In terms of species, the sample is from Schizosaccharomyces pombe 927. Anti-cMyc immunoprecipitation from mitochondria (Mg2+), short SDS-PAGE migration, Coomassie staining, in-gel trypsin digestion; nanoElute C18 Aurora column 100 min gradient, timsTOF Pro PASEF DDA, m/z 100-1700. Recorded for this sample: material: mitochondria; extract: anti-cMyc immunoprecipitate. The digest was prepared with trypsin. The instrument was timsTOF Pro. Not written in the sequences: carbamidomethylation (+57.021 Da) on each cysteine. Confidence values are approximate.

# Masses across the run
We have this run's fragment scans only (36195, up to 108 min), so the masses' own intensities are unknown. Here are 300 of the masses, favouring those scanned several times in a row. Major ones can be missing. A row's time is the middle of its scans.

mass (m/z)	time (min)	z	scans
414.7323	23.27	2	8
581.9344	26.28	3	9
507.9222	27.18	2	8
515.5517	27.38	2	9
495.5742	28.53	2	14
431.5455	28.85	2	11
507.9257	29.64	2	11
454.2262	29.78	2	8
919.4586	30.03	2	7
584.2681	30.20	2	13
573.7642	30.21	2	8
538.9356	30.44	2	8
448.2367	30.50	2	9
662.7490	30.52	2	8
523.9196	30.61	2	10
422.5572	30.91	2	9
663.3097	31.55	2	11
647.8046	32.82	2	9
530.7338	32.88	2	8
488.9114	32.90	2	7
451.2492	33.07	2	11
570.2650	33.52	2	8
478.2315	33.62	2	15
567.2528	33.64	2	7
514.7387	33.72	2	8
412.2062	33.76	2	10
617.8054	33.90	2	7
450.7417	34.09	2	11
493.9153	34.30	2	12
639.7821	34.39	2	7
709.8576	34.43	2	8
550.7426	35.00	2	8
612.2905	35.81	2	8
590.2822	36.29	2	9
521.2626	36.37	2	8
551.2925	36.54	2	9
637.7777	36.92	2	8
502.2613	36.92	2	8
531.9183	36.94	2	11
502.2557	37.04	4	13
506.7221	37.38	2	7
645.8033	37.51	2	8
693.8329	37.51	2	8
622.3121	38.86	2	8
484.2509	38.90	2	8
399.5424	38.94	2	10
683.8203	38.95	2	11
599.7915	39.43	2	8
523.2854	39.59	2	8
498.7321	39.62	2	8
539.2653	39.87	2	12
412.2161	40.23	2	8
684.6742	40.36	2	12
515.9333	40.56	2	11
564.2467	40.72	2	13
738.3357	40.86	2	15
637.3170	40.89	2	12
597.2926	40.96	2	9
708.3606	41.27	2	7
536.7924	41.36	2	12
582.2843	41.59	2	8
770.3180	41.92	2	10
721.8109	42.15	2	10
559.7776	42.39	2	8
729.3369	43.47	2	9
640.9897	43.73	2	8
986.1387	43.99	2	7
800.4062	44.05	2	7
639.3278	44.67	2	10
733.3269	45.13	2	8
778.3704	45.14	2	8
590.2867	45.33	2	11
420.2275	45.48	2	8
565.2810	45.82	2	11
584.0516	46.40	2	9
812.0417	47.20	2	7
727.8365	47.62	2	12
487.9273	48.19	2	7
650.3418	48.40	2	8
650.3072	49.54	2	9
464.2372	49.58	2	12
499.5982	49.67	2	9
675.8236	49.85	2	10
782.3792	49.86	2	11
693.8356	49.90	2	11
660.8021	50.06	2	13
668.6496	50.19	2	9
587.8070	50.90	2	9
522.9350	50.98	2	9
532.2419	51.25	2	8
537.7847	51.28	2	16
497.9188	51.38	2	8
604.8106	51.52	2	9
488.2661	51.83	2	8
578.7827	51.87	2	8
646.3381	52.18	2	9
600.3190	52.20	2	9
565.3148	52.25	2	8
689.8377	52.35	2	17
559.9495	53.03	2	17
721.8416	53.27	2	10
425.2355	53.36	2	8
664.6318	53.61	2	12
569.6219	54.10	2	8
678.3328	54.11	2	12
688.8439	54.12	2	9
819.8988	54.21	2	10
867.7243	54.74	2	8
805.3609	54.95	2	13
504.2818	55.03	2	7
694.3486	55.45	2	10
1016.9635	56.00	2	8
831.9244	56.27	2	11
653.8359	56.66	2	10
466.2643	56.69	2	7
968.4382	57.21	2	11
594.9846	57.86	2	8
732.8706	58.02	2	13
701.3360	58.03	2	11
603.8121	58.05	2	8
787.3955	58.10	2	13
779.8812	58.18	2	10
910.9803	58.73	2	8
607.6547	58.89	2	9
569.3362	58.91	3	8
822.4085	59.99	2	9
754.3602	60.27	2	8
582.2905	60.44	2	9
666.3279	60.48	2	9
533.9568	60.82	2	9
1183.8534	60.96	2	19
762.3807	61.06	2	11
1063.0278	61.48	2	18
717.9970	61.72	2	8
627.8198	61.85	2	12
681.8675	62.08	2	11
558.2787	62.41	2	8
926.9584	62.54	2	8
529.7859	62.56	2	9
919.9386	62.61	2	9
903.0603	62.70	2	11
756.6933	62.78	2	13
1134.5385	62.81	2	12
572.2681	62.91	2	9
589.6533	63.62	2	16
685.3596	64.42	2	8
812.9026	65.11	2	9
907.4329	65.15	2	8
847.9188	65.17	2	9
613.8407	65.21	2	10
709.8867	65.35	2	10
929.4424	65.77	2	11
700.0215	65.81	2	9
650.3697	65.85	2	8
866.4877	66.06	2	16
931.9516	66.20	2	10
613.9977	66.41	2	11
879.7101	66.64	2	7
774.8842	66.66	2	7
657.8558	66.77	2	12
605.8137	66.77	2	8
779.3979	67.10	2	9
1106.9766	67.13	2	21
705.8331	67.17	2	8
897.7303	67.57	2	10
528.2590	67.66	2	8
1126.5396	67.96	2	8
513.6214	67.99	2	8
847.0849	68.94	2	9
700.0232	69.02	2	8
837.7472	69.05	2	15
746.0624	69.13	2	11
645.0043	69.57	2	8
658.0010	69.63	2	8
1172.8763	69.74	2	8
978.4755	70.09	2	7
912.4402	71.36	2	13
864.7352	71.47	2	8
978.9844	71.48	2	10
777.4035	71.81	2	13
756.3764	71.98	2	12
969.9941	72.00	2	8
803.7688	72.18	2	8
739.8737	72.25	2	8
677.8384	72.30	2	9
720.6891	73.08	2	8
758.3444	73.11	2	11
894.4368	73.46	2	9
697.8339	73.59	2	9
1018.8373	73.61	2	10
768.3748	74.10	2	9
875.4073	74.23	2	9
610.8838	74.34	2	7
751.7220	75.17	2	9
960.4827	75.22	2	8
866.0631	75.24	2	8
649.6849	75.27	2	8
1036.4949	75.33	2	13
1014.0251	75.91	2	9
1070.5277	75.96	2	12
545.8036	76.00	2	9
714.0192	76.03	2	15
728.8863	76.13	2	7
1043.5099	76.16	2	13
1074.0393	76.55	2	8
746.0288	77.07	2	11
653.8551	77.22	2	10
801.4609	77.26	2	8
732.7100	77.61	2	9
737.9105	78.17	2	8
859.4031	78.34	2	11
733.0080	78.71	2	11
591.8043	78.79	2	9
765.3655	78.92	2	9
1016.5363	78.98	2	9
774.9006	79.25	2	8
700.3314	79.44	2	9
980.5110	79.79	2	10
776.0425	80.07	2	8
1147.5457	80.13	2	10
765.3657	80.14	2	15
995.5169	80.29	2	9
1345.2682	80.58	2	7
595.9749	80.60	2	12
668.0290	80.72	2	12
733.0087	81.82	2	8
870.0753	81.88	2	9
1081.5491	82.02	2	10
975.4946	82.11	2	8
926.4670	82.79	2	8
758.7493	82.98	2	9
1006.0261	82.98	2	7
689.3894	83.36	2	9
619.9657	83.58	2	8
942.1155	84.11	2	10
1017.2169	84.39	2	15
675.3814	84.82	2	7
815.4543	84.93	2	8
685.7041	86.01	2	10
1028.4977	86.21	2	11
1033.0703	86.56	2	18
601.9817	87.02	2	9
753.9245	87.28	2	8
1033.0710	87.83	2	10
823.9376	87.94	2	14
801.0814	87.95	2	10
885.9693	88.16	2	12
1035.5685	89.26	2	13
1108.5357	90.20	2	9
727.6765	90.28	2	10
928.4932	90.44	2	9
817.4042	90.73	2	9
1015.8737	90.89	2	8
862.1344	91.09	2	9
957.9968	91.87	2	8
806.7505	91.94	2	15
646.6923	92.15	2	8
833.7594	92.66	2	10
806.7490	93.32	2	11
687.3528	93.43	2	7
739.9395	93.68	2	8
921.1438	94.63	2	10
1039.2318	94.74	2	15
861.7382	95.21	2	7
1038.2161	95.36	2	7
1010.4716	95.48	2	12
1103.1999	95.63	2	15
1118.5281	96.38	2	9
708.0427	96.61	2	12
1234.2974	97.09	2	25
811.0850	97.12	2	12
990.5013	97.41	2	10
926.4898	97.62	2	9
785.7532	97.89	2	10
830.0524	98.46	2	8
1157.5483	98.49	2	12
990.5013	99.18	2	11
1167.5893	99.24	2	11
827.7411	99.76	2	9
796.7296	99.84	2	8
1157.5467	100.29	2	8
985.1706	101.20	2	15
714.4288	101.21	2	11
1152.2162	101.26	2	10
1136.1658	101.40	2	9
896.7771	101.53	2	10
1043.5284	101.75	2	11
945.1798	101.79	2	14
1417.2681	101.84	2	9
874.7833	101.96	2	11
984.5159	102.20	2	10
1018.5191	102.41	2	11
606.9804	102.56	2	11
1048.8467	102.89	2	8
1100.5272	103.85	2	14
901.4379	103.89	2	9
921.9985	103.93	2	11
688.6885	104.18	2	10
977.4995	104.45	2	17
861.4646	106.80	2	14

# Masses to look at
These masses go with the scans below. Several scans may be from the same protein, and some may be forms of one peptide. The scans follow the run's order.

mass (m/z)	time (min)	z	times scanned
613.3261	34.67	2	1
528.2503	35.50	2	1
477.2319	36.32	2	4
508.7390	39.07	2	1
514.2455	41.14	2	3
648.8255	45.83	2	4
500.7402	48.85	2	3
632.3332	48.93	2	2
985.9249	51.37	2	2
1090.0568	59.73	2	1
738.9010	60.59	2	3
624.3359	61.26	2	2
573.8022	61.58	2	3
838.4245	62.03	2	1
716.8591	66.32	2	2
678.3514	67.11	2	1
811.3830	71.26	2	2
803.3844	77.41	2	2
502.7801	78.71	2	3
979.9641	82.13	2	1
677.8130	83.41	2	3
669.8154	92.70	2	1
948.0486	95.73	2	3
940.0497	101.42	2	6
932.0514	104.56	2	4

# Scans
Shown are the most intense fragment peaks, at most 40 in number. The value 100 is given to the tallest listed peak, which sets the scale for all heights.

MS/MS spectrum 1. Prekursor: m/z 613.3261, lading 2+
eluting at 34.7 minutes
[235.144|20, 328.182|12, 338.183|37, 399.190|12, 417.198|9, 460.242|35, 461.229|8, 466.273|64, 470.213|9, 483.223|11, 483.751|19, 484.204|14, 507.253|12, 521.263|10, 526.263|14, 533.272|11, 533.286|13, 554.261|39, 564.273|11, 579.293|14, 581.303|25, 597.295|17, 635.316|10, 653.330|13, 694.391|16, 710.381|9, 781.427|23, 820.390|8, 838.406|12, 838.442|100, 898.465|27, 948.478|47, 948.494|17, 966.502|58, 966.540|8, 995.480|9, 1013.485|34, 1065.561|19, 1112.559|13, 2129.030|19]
Top hit: IVDSTLHPDTK
Confidence: 0.99
From: Sideroflexin fsf1 (fsf1, O13793)
Identified fragments: 328.18 is b3; 417.20 is internal DSTL; 460.24 is y4; 507.25 is y9 2+; 579.29 is y5-H2O; 597.30 is y5; 710.38 is y6; 898.47 is y8; 995.48 is y9-H2O; 1013.49 is y9; 1112.56 is y10

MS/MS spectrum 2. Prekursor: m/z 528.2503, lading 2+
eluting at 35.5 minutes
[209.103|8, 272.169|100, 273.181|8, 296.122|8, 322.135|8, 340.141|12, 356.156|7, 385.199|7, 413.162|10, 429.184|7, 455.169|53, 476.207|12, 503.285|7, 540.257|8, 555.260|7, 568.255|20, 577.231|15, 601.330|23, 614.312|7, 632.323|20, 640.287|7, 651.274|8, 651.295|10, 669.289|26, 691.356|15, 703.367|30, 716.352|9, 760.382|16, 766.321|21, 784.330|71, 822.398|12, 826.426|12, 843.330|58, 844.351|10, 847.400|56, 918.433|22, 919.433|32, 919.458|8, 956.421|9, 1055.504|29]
Top hit: HAMDITDPR
Confidence: 0.99
From: Sideroflexin fsf1 (fsf1, O13793)
Identified fragments: 209.10 is b2; 272.17 is y2; 322.14 is b3-H2O; 340.14 is b3; 455.17 is b4; 540.26 is a5; 568.26 is b5; 601.33 is y5; 651.30 is b6-H2O; 716.35 is y6; 766.32 is b7-H2O; 784.33 is b7; 847.40 is y7; 918.43 is y8

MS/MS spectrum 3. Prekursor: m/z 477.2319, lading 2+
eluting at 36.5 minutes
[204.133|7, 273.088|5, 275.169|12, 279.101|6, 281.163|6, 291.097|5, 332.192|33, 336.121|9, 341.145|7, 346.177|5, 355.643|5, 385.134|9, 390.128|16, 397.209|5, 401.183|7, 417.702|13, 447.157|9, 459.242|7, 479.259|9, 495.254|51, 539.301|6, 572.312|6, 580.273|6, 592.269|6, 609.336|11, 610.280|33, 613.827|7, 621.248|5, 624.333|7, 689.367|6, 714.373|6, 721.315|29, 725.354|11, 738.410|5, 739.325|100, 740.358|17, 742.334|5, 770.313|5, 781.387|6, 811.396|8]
Top hit: TLEDYGAGK
Confidence: 0.99
From: Sideroflexin fsf1 (fsf1, O13793)
Identified fragments: 204.13 is y2; 275.17 is y3; 332.19 is y4; 417.70 is y8-H2O 2+; 495.25 is y5; 592.27 is y6-H2O; 610.28 is y6; 721.32 is y7-H2O; 739.33 is y7

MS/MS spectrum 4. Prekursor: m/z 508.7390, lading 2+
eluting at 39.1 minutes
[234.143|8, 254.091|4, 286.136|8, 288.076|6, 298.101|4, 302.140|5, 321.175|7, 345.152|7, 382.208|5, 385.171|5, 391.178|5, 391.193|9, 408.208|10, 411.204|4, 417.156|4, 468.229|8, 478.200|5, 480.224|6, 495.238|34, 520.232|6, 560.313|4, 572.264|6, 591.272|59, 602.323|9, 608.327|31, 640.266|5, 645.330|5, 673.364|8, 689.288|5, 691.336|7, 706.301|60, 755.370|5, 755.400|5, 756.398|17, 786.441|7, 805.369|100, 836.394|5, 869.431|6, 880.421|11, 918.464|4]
Top hit: M[Oxidation]NFLSSSSK
Confidence: 0.99
From: Sideroflexin fsf1 (fsf1, O13793)
Identified fragments: 234.14 is y2; 321.18 is y3; 345.15 is b3-CH4SO; 391.18 is y4-NH3; 408.21 is y4; 495.24 is y5; 608.33 is y6; 869.43 is y8
Likely also present: VIVDAETDR, charge 2, m/z 509.26; its peaks: 391.19 is y3; 520.23 is y4; 591.27 is y5; 706.30 is y6; 805.37 is y7

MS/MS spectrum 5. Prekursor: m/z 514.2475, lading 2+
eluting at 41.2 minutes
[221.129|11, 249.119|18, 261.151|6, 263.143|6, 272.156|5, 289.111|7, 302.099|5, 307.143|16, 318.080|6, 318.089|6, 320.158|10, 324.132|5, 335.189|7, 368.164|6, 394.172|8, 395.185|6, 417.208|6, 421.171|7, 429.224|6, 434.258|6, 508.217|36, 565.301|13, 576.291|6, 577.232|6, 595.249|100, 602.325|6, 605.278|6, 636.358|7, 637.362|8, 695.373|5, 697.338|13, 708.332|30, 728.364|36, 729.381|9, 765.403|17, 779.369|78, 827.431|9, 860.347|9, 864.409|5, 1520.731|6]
Top hit: TFALSGGSCK
Confidence: 0.99
From: Acyl-coenzyme A diphosphatase fit1 (fit1, Q9HGM4)
Identified fragments: 221.13 is a2; 289.11 is internal SGGS; 307.14 is y2; 320.16 is b3; 394.17 is y3; 508.22 is y5; 577.23 is y6-H2O; 595.25 is y6; 708.33 is y7; 779.37 is y8
Likely also present: NSVYMVTSK, charge 2, m/z 514.76; its peaks: 335.19 is y3; 434.26 is y4; 565.30 is y5; 728.36 is y6; 827.43 is y7

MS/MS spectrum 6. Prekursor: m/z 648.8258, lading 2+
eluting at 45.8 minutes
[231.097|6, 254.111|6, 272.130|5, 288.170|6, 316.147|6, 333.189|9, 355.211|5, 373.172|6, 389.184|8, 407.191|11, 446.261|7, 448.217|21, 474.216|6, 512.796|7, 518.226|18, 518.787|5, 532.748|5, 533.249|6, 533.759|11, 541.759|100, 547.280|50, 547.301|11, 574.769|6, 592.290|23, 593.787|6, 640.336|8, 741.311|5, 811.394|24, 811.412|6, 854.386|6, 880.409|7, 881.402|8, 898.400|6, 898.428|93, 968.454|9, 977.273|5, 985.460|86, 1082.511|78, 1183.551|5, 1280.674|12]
Top hit: LTPSSYTVDSAR
Confidence: 0.99
From: Alpha-1,2-galactosyltransferase gmh3 (gmh3, Q10359)
Identified fragments: 333.19 is y3; 373.17 is internal TPSS; 448.22 is y4; 532.75 is y10-H2O 2+; 533.25 is y10-NH3 2+; 541.76 is y10 2+; 547.28 is y5; 592.29 is y11 2+; 811.39 is y7; 880.41 is y8-H2O; 881.40 is y8-NH3; 898.43 is y8; 985.46 is y9; 1082.51 is y10; 1183.55 is y11

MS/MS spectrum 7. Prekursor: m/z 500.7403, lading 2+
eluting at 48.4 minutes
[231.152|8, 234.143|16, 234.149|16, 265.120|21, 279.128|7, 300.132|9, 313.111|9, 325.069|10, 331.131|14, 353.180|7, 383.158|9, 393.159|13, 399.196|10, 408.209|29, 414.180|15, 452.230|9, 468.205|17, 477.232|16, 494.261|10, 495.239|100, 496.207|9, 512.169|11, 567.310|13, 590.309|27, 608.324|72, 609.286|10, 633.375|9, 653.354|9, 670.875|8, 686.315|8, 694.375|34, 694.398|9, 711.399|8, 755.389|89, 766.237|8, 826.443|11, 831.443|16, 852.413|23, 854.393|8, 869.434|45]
Against scan 4, the neutral mass is about 16.00 Da lighter. Shared peaks include scan 4's y2, y4, y5, y6 and y8.
Top hit: MNFLSSSSK
Confidence: 0.99
From: Sideroflexin fsf1 (fsf1, O13793)
Identified fragments: 234.14 is y2; 393.16 is b3; 408.21 is y4; 477.23 is y5-H2O; 495.24 is y5; 590.31 is y6-H2O; 608.32 is y6; 755.39 is y7; 852.41 is y8-NH3; 869.43 is y8

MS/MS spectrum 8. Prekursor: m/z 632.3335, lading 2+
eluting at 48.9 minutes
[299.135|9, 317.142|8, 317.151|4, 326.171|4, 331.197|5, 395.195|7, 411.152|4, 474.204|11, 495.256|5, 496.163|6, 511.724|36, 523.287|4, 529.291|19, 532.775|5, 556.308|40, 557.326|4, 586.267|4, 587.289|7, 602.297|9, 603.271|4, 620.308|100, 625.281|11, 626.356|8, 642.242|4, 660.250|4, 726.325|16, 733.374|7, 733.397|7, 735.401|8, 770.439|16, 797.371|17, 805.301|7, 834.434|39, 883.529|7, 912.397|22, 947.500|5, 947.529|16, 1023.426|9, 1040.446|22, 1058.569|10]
Top hit: STQLTLPQM[Oxidation]TK
Confidence: 0.99
From: Sideroflexin fsf1 (fsf1, O13793)
Identified fragments: 299.14 is b3-H2O; 317.14 is b3; 331.20 is y3-CH4SO; 395.20 is y3; 474.20 is internal PQM[Oxidation]T; 529.29 is y9-H2O 2+; 556.31 is y5-CH4SO; 602.30 is y5-H2O; 603.27 is y5-NH3; 620.31 is y5; 626.36 is b6-H2O; 733.40 is y6; 770.44 is y7-CH4SO; 834.43 is y7; 883.53 is y8-CH4SO; 947.53 is y8; 1058.57 is y9-NH3

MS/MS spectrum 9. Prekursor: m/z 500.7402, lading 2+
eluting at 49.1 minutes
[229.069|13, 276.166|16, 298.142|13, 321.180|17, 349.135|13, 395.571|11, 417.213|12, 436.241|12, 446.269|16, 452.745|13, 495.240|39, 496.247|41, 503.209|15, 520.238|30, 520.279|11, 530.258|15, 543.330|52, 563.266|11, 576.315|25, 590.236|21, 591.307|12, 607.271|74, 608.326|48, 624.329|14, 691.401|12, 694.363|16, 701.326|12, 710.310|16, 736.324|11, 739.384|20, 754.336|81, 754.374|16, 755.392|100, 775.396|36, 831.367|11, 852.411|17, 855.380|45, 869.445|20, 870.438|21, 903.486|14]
The same precursor as scan 7. The peaks in common include scan 7's y5, y6, y7 and y8.
Top hit: MNFLSSSSK
Confidence: 0.99
From: Sideroflexin fsf1 (fsf1, O13793)
Identified fragments: 321.18 is y3; 349.14 is internal SSSS; 495.24 is y5; 591.31 is y6-NH3; 608.33 is y6; 755.39 is y7; 852.41 is y8-NH3; 869.45 is y8

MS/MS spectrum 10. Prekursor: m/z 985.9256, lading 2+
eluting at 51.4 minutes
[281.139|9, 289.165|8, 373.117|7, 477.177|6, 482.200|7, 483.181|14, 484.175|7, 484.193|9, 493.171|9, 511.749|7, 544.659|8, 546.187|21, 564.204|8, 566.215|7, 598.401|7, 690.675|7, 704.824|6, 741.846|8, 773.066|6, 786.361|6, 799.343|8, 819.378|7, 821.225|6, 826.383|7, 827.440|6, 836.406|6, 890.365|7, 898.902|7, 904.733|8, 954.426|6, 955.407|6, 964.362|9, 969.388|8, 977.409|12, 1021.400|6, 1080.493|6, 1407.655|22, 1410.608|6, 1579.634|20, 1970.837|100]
Top hit: SSGNM[Oxidation]APETFNQCIENR
Confidence: 0.90
From: Alpha-1,2-galactosyltransferase gmh3 (gmh3, Q10359)
Identified fragments: 289.17 is y2; 493.17 is b5; 546.19 is b6-H2O; 564.20 is b6; 819.38 is y6; 890.37 is y15-NH3 2+; 898.90 is y15 2+; 977.41 is p-NH3 2+; 1021.40 is b10-NH3; 1080.49 is y8; 1407.66 is y11; 1970.84 is p

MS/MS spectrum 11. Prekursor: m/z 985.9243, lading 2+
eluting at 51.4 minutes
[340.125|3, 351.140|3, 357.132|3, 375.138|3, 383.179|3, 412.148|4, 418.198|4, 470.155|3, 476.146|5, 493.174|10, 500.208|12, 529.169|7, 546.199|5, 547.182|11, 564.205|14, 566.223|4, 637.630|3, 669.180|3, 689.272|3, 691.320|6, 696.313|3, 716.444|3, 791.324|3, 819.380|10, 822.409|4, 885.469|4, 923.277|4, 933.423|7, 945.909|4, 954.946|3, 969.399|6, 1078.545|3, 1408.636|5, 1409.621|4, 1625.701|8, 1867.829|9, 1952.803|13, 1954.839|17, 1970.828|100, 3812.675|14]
The same precursor as scan 10 and at about the same time. Shared peaks include scan 10's b5, b6 and y6.
Top hit: SSGNM[Oxidation]APETFNQCIENR
Confidence: 0.90
From: Alpha-1,2-galactosyltransferase gmh3 (gmh3, Q10359)
Identified fragments: 418.20 is y3; 476.15 is b5-NH3; 493.17 is b5; 500.21 is b6-CH4SO; 546.20 is b6-H2O; 547.18 is b6-NH3; 564.21 is b6; 691.32 is y5; 819.38 is y6; 933.42 is y7; 1625.70 is y13; 1970.83 is p

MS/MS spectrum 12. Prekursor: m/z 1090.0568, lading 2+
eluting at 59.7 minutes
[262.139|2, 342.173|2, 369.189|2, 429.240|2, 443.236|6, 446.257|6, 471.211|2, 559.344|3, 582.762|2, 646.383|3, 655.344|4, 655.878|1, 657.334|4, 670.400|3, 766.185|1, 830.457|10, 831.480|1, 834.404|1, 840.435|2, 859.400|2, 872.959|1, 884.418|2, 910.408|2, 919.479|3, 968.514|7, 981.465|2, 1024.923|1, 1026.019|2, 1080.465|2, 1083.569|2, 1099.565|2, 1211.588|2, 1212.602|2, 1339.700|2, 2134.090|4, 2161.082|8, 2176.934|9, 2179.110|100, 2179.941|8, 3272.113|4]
Top hit: KPEAATELQEWSKSHPNVK
Confidence: 0.50
From: Uncharacterized oxidoreductase C663.09c (SPCC663.09c, Q7Z9I2), if the peptide is right
Identified fragments: 840.44 is b8; 968.51 is b9; 1026.02 is y18 2+; 1339.70 is y11; 2179.11 is p

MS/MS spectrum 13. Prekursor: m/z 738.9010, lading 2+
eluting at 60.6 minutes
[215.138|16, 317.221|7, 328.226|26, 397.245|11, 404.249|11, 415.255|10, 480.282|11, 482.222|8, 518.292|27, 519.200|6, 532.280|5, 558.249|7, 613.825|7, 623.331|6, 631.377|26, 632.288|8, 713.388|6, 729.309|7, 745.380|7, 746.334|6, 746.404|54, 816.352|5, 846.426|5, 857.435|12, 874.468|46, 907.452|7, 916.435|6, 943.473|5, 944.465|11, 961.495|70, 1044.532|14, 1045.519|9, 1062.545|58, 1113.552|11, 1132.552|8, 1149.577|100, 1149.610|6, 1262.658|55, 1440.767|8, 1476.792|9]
Top hit: TLLSTSQDLNSAVK
Confidence: 0.99
From: Sideroflexin fsf1 (fsf1, O13793)
Identified fragments: 215.14 is b2; 317.22 is y3; 328.23 is b3; 397.25 is b4-H2O; 404.25 is y4; 415.26 is b4; 518.29 is y5; 631.38 is y6; 713.39 is b7-H2O; 746.40 is y7; 846.43 is b8; 857.44 is y8-NH3; 874.47 is y8; 943.47 is y9-H2O; 944.47 is y9-NH3; 961.50 is y9; 1044.53 is y10-H2O; 1045.52 is y10-NH3; 1062.55 is y10; 1132.55 is y11-NH3; 1149.58 is y11; 1262.66 is y12; 1476.79 is p

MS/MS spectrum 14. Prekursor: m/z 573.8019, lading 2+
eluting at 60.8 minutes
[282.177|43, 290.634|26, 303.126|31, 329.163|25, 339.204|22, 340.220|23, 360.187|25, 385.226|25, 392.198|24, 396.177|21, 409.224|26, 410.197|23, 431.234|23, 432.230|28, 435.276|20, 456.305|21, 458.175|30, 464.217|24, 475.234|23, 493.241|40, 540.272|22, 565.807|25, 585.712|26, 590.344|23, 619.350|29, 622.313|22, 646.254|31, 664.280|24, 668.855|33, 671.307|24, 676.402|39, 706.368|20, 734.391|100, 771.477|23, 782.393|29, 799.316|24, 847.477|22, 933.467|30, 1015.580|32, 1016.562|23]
Top hit: MPAIIQTMNK
Confidence: 0.99
From: Alpha-1,2-galactosyltransferase gmh3 (gmh3, Q10359)
Identified fragments: 392.20 is y3; 475.23 is y4-H2O; 493.24 is y4; 734.39 is y6; 847.48 is y7; 1015.58 is y9

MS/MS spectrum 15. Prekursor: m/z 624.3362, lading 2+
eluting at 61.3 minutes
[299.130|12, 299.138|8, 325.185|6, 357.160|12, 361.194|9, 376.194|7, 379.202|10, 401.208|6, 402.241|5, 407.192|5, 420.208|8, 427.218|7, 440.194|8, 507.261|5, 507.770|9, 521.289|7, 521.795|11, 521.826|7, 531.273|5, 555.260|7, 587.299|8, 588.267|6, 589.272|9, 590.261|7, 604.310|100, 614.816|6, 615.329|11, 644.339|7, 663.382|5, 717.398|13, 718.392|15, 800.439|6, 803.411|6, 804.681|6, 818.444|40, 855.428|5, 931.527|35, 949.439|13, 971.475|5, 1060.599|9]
Compared with scan 8, the neutral mass is about 15.99 Da lighter. Moved by the same mass: that scan's y3 to 379.20, y5 to 604.31, y6 to 717.40, y7 to 818.44, y8 to 931.53.
Top hit: STQLTLPQMTK
Confidence: 0.99
From: Sideroflexin fsf1 (fsf1, O13793)
Identified fragments: 299.14 is b3-H2O; 357.16 is internal PQM; 361.19 is y3-H2O; 379.20 is y3; 401.21 is y7-NH3 2+; 507.26 is y4; 521.29 is y9-H2O 2+; 531.27 is b5; 604.31 is y5; 615.33 is p-H2O 2+; 717.40 is y6; 800.44 is y7-H2O; 818.44 is y7; 931.53 is y8

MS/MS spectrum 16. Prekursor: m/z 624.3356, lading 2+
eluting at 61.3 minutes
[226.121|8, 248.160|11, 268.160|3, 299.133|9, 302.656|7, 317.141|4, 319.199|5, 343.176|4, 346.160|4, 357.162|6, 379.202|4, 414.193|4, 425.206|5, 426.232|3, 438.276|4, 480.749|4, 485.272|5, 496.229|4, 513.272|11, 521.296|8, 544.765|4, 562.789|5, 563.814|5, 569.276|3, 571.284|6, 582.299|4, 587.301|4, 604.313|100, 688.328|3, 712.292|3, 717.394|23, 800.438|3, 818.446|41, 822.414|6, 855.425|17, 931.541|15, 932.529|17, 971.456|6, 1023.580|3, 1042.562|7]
Same precursor as scan 15 and at about the same time. Shared peaks include that scan's y3, y5, y6, y7 and y8.
Top hit: STQLTLPQMTK
Confidence: 0.99
From: Sideroflexin fsf1 (fsf1, O13793)
Identified fragments: 248.16 is y2; 299.13 is b3-H2O; 302.66 is y5 2+; 317.14 is b3; 357.16 is internal PQM; 379.20 is y3; 513.27 is b5-H2O; 521.30 is y9-H2O 2+; 604.31 is y5; 717.39 is y6; 800.44 is y7-H2O; 818.45 is y7; 931.54 is y8; 1042.56 is y9-NH3

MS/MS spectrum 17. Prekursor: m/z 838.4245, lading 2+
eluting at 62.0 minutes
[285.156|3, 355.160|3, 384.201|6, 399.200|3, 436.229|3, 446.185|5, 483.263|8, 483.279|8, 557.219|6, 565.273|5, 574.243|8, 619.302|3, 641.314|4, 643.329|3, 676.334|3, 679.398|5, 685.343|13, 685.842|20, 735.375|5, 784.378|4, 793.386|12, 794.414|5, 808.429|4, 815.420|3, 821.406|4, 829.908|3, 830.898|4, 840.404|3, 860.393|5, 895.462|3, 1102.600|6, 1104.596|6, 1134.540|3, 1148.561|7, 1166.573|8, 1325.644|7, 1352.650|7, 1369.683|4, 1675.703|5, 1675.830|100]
Top hit: DKSDQPIVEVEFNR
Confidence: 0.90
From: Sideroflexin fsf1 (fsf1, O13793)
Identified fragments: 436.23 is y3; 446.19 is b4; 557.22 is b5-NH3; 565.27 is y4; 574.24 is b5; 685.34 is b12-H2O 2+; 685.84 is b12-H2O 2+ isotope; 784.38 is b7; 793.39 is y6; 829.91 is p-NH3 2+; 1102.60 is y9; 1369.68 is b12-H2O; 1675.83 is p

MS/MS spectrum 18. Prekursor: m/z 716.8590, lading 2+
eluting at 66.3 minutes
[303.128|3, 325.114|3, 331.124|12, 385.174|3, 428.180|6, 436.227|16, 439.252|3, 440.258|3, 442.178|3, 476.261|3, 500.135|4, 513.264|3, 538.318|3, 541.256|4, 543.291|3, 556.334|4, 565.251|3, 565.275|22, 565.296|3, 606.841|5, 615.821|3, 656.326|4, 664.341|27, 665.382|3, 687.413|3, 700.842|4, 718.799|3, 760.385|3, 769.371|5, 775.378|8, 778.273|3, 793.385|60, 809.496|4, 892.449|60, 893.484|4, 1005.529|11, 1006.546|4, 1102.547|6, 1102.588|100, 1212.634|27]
Against scan 17, the neutral mass is about 243.13 Da lighter. Recurring here: that scan's y3, y4, y6 and y9. Moved by the same mass: that scan's b7 to 541.26 (b5 here).
Top hit: SDQPIVEVEFNR
Confidence: 0.99
From: Sideroflexin fsf1 (fsf1, O13793)
Identified fragments: 303.13 is a3; 331.12 is b3; 428.18 is b4; 436.23 is y3; 439.25 is internal PIVE; 513.26 is a5; 538.32 is internal PIVEV; 541.26 is b5; 543.29 is y9-NH3 2+; 565.28 is y4; 615.82 is y10 2+; 664.34 is y5; 769.37 is b7; 775.38 is y6-H2O; 793.39 is y6; 892.45 is y7; 1005.53 is y8; 1102.59 is y9; 1212.63 is y10-H2O

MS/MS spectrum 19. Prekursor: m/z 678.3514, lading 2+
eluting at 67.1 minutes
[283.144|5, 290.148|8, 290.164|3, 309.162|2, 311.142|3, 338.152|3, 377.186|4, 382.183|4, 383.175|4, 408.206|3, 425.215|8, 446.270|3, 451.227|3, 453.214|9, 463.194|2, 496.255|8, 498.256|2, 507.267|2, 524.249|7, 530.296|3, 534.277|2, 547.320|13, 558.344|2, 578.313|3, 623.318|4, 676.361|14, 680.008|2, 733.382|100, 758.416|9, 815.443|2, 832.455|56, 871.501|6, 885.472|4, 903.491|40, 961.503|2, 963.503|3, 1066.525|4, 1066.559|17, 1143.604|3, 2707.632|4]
Top hit: AAFYAVGETALSR
Confidence: 0.99
From: Sideroflexin fsf1 (fsf1, O13793)
Identified fragments: 290.15 is b3; 425.22 is a4; 446.27 is y4; 453.21 is b4; 496.26 is a5; 524.25 is b5; 530.30 is y5-NH3; 547.32 is y5; 623.32 is b6; 676.36 is y6; 733.38 is y7; 832.46 is y8; 885.47 is y9-H2O; 903.49 is y9; 1066.56 is y10

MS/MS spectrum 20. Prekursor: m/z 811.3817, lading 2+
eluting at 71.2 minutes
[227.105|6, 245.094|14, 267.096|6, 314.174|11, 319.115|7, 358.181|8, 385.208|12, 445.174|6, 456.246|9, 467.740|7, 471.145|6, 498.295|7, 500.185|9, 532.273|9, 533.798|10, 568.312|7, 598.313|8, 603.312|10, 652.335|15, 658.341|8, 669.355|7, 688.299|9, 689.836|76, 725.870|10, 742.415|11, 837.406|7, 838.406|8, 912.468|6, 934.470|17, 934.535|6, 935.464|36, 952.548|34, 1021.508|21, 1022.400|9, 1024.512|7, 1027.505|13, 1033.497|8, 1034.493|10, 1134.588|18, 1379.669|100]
Top hit: NEPM[Oxidation]ISPFSADLER
Confidence: 0.99
From: Alpha-1,2-galactosyltransferase gmh3 (gmh3, Q10359)
Identified fragments: 358.18 is internal PM[Oxidation]I; 467.74 is y8 2+; 532.27 is y4; 603.31 is y5; 688.30 is b6; 689.84 is y12 2+; 837.41 is y7; 934.47 is y8; 1021.51 is y9; 1134.59 is y10

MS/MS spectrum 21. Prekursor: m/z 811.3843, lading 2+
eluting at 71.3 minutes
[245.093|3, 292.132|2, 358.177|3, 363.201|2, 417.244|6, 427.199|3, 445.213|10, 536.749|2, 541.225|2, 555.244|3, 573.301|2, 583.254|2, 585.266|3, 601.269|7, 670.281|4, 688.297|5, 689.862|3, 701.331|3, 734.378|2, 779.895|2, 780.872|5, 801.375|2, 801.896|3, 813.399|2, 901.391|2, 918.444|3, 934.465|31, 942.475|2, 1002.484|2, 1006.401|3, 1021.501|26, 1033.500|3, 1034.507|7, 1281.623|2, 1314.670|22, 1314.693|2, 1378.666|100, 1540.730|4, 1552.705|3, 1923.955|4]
The same precursor as scan 20 and at about the same time. Shared peaks include that scan's b6, y8 and y9.
Top hit: NEPM[Oxidation]ISPFSADLER
Confidence: 0.90
From: Alpha-1,2-galactosyltransferase gmh3 (gmh3, Q10359)
Identified fragments: 358.18 is internal PM[Oxidation]I; 417.24 is y3; 445.21 is internal PM[Oxidation]IS; 583.25 is b5-H2O; 601.27 is b5; 670.28 is b6-H2O; 688.30 is b6; 934.47 is y8; 1021.50 is y9; 1281.62 is y11; 1314.67 is y12-CH4SO; 1378.67 is y12

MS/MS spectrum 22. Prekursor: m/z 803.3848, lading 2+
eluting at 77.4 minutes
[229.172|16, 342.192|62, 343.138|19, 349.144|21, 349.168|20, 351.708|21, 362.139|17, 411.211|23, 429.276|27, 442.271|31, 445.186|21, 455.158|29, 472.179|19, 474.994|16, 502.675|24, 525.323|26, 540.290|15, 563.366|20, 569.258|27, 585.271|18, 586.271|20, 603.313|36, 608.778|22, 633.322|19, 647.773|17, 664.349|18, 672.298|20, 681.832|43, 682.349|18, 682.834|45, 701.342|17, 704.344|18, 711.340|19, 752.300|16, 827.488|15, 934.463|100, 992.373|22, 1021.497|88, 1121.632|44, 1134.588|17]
Compared with scan 20, this peptide measures about 15.99 Da lighter. Recurring here: scan 20's y5, y8, y9 and y10. Moved by the same mass, divided by the ion's charge: scan 20's b6 to 672.30, y12 2+ to 681.83.
Top hit: NEPMISPFSADLER
Confidence: 0.90
From: Alpha-1,2-galactosyltransferase gmh3 (gmh3, Q10359)
Identified fragments: 455.16 is b4-NH3; 472.18 is b4; 585.27 is b5; 603.31 is y5; 633.32 is y11 2+; 672.30 is b6; 681.83 is y12 2+; 934.46 is y8; 1021.50 is y9; 1134.59 is y10

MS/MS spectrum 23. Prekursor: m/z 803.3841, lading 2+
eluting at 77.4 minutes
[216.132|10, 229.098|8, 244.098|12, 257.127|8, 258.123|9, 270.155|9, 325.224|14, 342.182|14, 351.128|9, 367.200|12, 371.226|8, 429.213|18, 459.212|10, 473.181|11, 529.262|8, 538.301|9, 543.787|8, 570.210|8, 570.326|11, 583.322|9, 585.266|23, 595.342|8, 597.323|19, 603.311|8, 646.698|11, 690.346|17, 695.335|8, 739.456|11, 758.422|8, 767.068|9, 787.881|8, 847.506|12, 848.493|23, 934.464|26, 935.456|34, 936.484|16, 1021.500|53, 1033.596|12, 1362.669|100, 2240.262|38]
Same precursor as scan 22 and at about the same time. Shared peaks include that scan's b5, y5, y8 and y9.
Top hit: NEPMISPFSADLER
Confidence: 0.90
From: Alpha-1,2-galactosyltransferase gmh3 (gmh3, Q10359)
Identified fragments: 585.27 is b5; 603.31 is y5; 690.35 is y6; 934.46 is y8; 1021.50 is y9; 1362.67 is y12

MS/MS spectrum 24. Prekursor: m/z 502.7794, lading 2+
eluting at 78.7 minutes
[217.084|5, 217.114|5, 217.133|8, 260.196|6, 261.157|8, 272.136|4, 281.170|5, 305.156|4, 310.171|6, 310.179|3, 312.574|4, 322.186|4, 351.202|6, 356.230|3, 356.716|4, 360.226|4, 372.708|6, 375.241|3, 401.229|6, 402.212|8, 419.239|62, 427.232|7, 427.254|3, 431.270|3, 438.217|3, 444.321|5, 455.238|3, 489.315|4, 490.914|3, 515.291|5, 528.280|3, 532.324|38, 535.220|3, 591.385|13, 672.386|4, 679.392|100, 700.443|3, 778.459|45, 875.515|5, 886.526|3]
Top hit: EPVFLPFR
Confidence: 0.99
From: Sideroflexin fsf1 (fsf1, O13793)
Identified fragments: 261.16 is internal FL; 322.19 is y2; 360.23 is internal VFL; 401.23 is y3-H2O; 402.21 is y3-NH3; 419.24 is y3; 532.32 is y4; 679.39 is y5; 778.46 is y6; 875.52 is y7

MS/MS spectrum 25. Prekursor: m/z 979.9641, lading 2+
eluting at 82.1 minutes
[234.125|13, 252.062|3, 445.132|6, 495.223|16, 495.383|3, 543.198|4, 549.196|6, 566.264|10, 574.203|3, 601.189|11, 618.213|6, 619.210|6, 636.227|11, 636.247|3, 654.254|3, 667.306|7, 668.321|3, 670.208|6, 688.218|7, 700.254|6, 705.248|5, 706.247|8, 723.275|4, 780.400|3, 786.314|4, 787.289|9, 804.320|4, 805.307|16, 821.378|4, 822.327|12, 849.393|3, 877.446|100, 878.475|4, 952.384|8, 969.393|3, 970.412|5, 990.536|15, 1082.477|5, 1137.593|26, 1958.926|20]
Top hit: NFDGDSSVFIPLTASTCK
Confidence: 0.99
From: Acyl-coenzyme A diphosphatase fit1 (fit1, Q9HGM4)
Identified fragments: 234.13 is a2; 495.22 is y4; 549.20 is b5; 566.26 is y5; 618.21 is b6-H2O; 619.21 is b6-NH3; 636.23 is b6; 667.31 is y6; 705.25 is b7-H2O; 780.40 is y7; 804.32 is b8-H2O; 805.31 is b8-NH3; 822.33 is b8; 849.39 is y16 2+; 877.45 is y8; 952.38 is b9-NH3; 969.39 is b9; 990.54 is y9; 1082.48 is b10; 1137.59 is y10; 1958.93 is p

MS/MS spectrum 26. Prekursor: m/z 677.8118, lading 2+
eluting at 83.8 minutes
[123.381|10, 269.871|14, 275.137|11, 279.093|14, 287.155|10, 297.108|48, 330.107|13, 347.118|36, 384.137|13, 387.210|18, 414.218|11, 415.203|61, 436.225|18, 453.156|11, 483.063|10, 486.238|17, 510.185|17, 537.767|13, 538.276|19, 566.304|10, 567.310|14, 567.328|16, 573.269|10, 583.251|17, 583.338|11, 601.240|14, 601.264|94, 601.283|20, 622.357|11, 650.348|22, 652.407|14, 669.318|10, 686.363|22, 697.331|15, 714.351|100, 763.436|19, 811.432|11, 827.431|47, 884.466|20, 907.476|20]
Top hit: M[Oxidation]PAVADLLGSSDY
Confidence: 0.99
From: Acyl-coenzyme A diphosphatase fit1 (fit1, Q9HGM4)
Identified fragments: 279.09 is y2-H2O; 297.11 is y2; 347.12 is internal GSSD; 384.14 is y3; 415.20 is b4; 453.16 is y4-H2O; 486.24 is b5; 510.19 is y5-H2O; 567.31 is internal PAVADL; 573.27 is a6; 583.25 is b6-H2O; 601.26 is b6; 650.35 is b7-CH4SO; 714.35 is b7; 763.44 is b8-CH4SO; 827.43 is b8; 884.47 is b9

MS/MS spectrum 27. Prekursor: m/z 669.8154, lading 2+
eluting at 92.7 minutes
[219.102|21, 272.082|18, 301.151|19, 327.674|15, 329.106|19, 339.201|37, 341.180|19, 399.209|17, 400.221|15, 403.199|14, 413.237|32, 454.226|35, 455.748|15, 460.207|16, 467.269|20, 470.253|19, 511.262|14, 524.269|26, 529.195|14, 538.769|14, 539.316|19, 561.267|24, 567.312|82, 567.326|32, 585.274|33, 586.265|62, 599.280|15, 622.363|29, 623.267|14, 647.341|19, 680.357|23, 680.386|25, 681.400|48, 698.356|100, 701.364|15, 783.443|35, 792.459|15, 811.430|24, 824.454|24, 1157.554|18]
Compared with scan 26, the neutral mass is about 15.99 Da lighter. Shifted by that mass: scan 26's b4 to 399.21, b6 to 585.27, b7 to 698.36, b8 to 811.43.
Top hit: MPAVADLLGSSDY
Confidence: 0.90
From: Acyl-coenzyme A diphosphatase fit1 (fit1, Q9HGM4)
Identified fragments: 399.21 is b4; 585.27 is b6; 623.27 is y6-H2O; 698.36 is b7; 783.44 is a8; 811.43 is b8; 1157.55 is b12

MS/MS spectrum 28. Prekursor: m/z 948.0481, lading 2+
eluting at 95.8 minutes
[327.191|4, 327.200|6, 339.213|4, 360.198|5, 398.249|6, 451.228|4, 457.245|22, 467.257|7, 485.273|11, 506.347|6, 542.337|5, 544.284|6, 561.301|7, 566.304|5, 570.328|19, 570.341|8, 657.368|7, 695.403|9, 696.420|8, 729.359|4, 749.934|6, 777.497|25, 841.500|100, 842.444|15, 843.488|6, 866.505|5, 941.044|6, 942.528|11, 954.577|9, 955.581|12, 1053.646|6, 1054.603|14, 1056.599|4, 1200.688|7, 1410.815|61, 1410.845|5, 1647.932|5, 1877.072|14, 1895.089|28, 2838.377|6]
Top hit: VINASPIM[Oxidation]VIPPLVLM[Oxidation]R
Confidence: 0.90
From: Sideroflexin fsf1 (fsf1, O13793)
Identified fragments: 327.20 is b3; 457.25 is internal PIM[Oxidation]V; 467.26 is b5-H2O; 485.27 is b5; 570.33 is internal PIM[Oxidation]VI; 695.40 is b7; 777.50 is y7-CH4SO; 841.50 is y7; 842.44 is b8; 954.58 is y8; 1053.65 is y9; 1054.60 is b10; 1200.69 is y10; 1410.82 is y12; 1895.09 is p

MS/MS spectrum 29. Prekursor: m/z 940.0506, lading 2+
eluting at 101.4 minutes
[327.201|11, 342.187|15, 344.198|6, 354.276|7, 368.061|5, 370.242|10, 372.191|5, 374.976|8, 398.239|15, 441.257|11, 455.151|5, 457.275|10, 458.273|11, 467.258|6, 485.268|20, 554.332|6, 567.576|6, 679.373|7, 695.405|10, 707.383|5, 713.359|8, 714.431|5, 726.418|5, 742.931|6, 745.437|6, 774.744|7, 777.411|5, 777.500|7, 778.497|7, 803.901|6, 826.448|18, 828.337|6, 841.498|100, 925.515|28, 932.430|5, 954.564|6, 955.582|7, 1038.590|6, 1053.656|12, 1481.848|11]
Compared with scan 28, the neutral mass is about 15.99 Da lighter. The peaks in common include scan 28's b3, b5, b7, y7, y8 and y9. Shifted by that mass: that scan's b8 to 826.45, b10 to 1038.59.
Top hit: VINASPIMVIPPLVLM[Oxidation]R
Confidence: 0.90
From: Sideroflexin fsf1 (fsf1, O13793)
Identified fragments: 327.20 is b3; 344.20 is internal IMV; 370.24 is a4; 398.24 is b4; 457.28 is a5; 467.26 is b5-H2O; 485.27 is b5; 554.33 is internal PIMVI; 695.41 is b7; 777.50 is y7-CH4SO; 826.45 is b8; 841.50 is y7; 925.52 is b9; 954.56 is y8; 1038.59 is b10; 1053.66 is y9; 1481.85 is y13

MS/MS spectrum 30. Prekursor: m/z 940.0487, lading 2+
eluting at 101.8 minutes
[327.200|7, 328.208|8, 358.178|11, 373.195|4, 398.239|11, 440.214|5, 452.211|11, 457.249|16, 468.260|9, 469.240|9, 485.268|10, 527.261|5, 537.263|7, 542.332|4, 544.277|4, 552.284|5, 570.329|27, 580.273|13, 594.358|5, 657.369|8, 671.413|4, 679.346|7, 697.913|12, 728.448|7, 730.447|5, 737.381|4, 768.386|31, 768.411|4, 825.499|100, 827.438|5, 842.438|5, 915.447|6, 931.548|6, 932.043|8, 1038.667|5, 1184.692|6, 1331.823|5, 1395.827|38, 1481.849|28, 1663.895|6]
The same precursor as scan 29 and at about the same time. A modification may sit on another residue here, which would move the fragments between the two sites. Shared peaks include scan 29's b3, b4, b5 and y13.
Top hit: VINASPIM[Oxidation]VIPPLVLMR
Confidence: 0.90
From: Sideroflexin fsf1 (fsf1, O13793)
Identified fragments: 327.20 is b3; 358.18 is internal PIM[Oxidation]; 398.24 is b4; 457.25 is internal PIM[Oxidation]V; 485.27 is b5; 570.33 is internal PIM[Oxidation]VI; 697.91 is y12 2+; 728.45 is y6; 825.50 is y7; 842.44 is b8; 931.55 is p-NH3 2+; 932.04 is p-NH3 2+ isotope; 1184.69 is y10; 1481.85 is y13

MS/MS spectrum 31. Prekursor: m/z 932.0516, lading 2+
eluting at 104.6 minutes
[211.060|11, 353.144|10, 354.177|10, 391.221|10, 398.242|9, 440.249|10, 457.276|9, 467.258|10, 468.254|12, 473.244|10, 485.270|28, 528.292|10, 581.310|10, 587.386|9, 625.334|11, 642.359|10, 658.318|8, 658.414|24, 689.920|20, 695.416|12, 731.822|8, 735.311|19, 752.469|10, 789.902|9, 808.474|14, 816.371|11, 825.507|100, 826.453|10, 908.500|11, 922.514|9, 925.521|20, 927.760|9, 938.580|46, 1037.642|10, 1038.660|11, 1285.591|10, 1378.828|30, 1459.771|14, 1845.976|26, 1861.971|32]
Compared with scan 30, the neutral mass is about 15.99 Da lighter. The peaks in common include scan 30's b4, b5 and y7. Shifted by that mass, divided by the ion's charge: scan 30's b8 to 826.45, y12 2+ to 689.92.
Top hit: VINASPIMVIPPLVLMR
Confidence: 0.90
From: Sideroflexin fsf1 (fsf1, O13793)
Identified fragments: 398.24 is b4; 457.28 is a5; 467.26 is b5-H2O; 468.25 is b5-NH3; 485.27 is b5; 689.92 is y12 2+; 695.42 is b7; 808.47 is y7-NH3; 825.51 is y7; 826.45 is b8; 908.50 is b9-NH3; 925.52 is b9; 938.58 is y8; 1037.64 is y9; 1378.83 is y12

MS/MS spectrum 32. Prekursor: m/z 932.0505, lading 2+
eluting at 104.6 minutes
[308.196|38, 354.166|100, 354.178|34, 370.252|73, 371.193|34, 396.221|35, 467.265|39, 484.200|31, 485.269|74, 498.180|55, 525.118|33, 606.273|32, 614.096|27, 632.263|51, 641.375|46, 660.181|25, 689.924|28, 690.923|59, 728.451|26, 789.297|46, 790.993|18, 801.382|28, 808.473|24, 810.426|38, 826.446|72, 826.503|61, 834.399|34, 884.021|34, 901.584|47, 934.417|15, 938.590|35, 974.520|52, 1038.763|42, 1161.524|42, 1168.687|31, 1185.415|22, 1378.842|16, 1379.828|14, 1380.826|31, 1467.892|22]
The same precursor as scan 31 and at about the same time. Shared peaks include that scan's b5, b8, y8, y12 and y12 2+.
Top hit: VINASPIMVIPPLVLMR
Confidence: 0.90
From: Sideroflexin fsf1 (fsf1, O13793)
Identified fragments: 308.20 is internal IPP; 467.27 is b5-H2O; 485.27 is b5; 689.92 is y12 2+; 728.45 is y6; 808.47 is y7-NH3; 826.45 is b8; 938.59 is y8; 1168.69 is y10; 1378.84 is y12

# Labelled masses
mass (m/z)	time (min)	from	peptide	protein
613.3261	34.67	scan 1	IVDSTLHPDTK	fsf1
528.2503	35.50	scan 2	HAMDITDPR	fsf1
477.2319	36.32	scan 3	TLEDYGAGK	fsf1
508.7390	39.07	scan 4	M[Oxidation]NFLSSSSK	fsf1
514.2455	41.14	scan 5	TFALSGGSCK	fit1
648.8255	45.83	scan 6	LTPSSYTVDSAR	gmh3
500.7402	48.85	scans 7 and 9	MNFLSSSSK	fsf1
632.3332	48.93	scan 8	STQLTLPQM[Oxidation]TK	fsf1
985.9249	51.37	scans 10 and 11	SSGNM[Oxidation]APETFNQCIENR	gmh3
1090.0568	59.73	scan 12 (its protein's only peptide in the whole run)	KPEAATELQEWSKSHPNVK (only a guess)	SPCC663.09c, if the peptide is right (rests on one peptide)
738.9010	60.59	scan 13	TLLSTSQDLNSAVK	fsf1
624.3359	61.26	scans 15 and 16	STQLTLPQMTK	fsf1
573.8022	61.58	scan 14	MPAIIQTMNK	gmh3
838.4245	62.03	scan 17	DKSDQPIVEVEFNR	fsf1
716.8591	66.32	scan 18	SDQPIVEVEFNR	fsf1
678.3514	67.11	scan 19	AAFYAVGETALSR	fsf1
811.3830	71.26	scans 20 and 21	NEPM[Oxidation]ISPFSADLER	gmh3
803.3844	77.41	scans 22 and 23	NEPMISPFSADLER	gmh3
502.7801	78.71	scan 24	EPVFLPFR	fsf1
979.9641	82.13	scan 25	NFDGDSSVFIPLTASTCK	fit1
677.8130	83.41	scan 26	M[Oxidation]PAVADLLGSSDY	fit1
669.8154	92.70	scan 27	MPAVADLLGSSDY	fit1
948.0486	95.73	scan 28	VINASPIM[Oxidation]VIPPLVLM[Oxidation]R	fsf1
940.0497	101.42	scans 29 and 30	VINASPIM[Oxidation]VIPPLVLMR	fsf1
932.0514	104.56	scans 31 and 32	VINASPIMVIPPLVLMR	fsf1

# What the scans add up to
- Scans 1, 2, 3, 4, 7, 8, 9, 13, 15, 16, 17, 18, 19, 24, 28, 29, 30, 31 and 32: 11 peptides of Sideroflexin fsf1 (fsf1, O13793). These scans cover residues 22-53, 67-85, 132-142, 165-173, 221-250 and 307-320 of its 322 residues.
- Scans 5, 25, 26 and 27: 3 peptides of Acyl-coenzyme A diphosphatase fit1 (fit1, Q9HGM4). These scans cover residues 119-146 and 238-250 of its 250 residues.
- Scans 6, 10, 11, 14, 20, 21, 22 and 23: 4 peptides of Alpha-1,2-galactosyltransferase gmh3 (gmh3, Q10359). These scans cover residues 99-115, 143-152 and 192-217 of its 332 residues.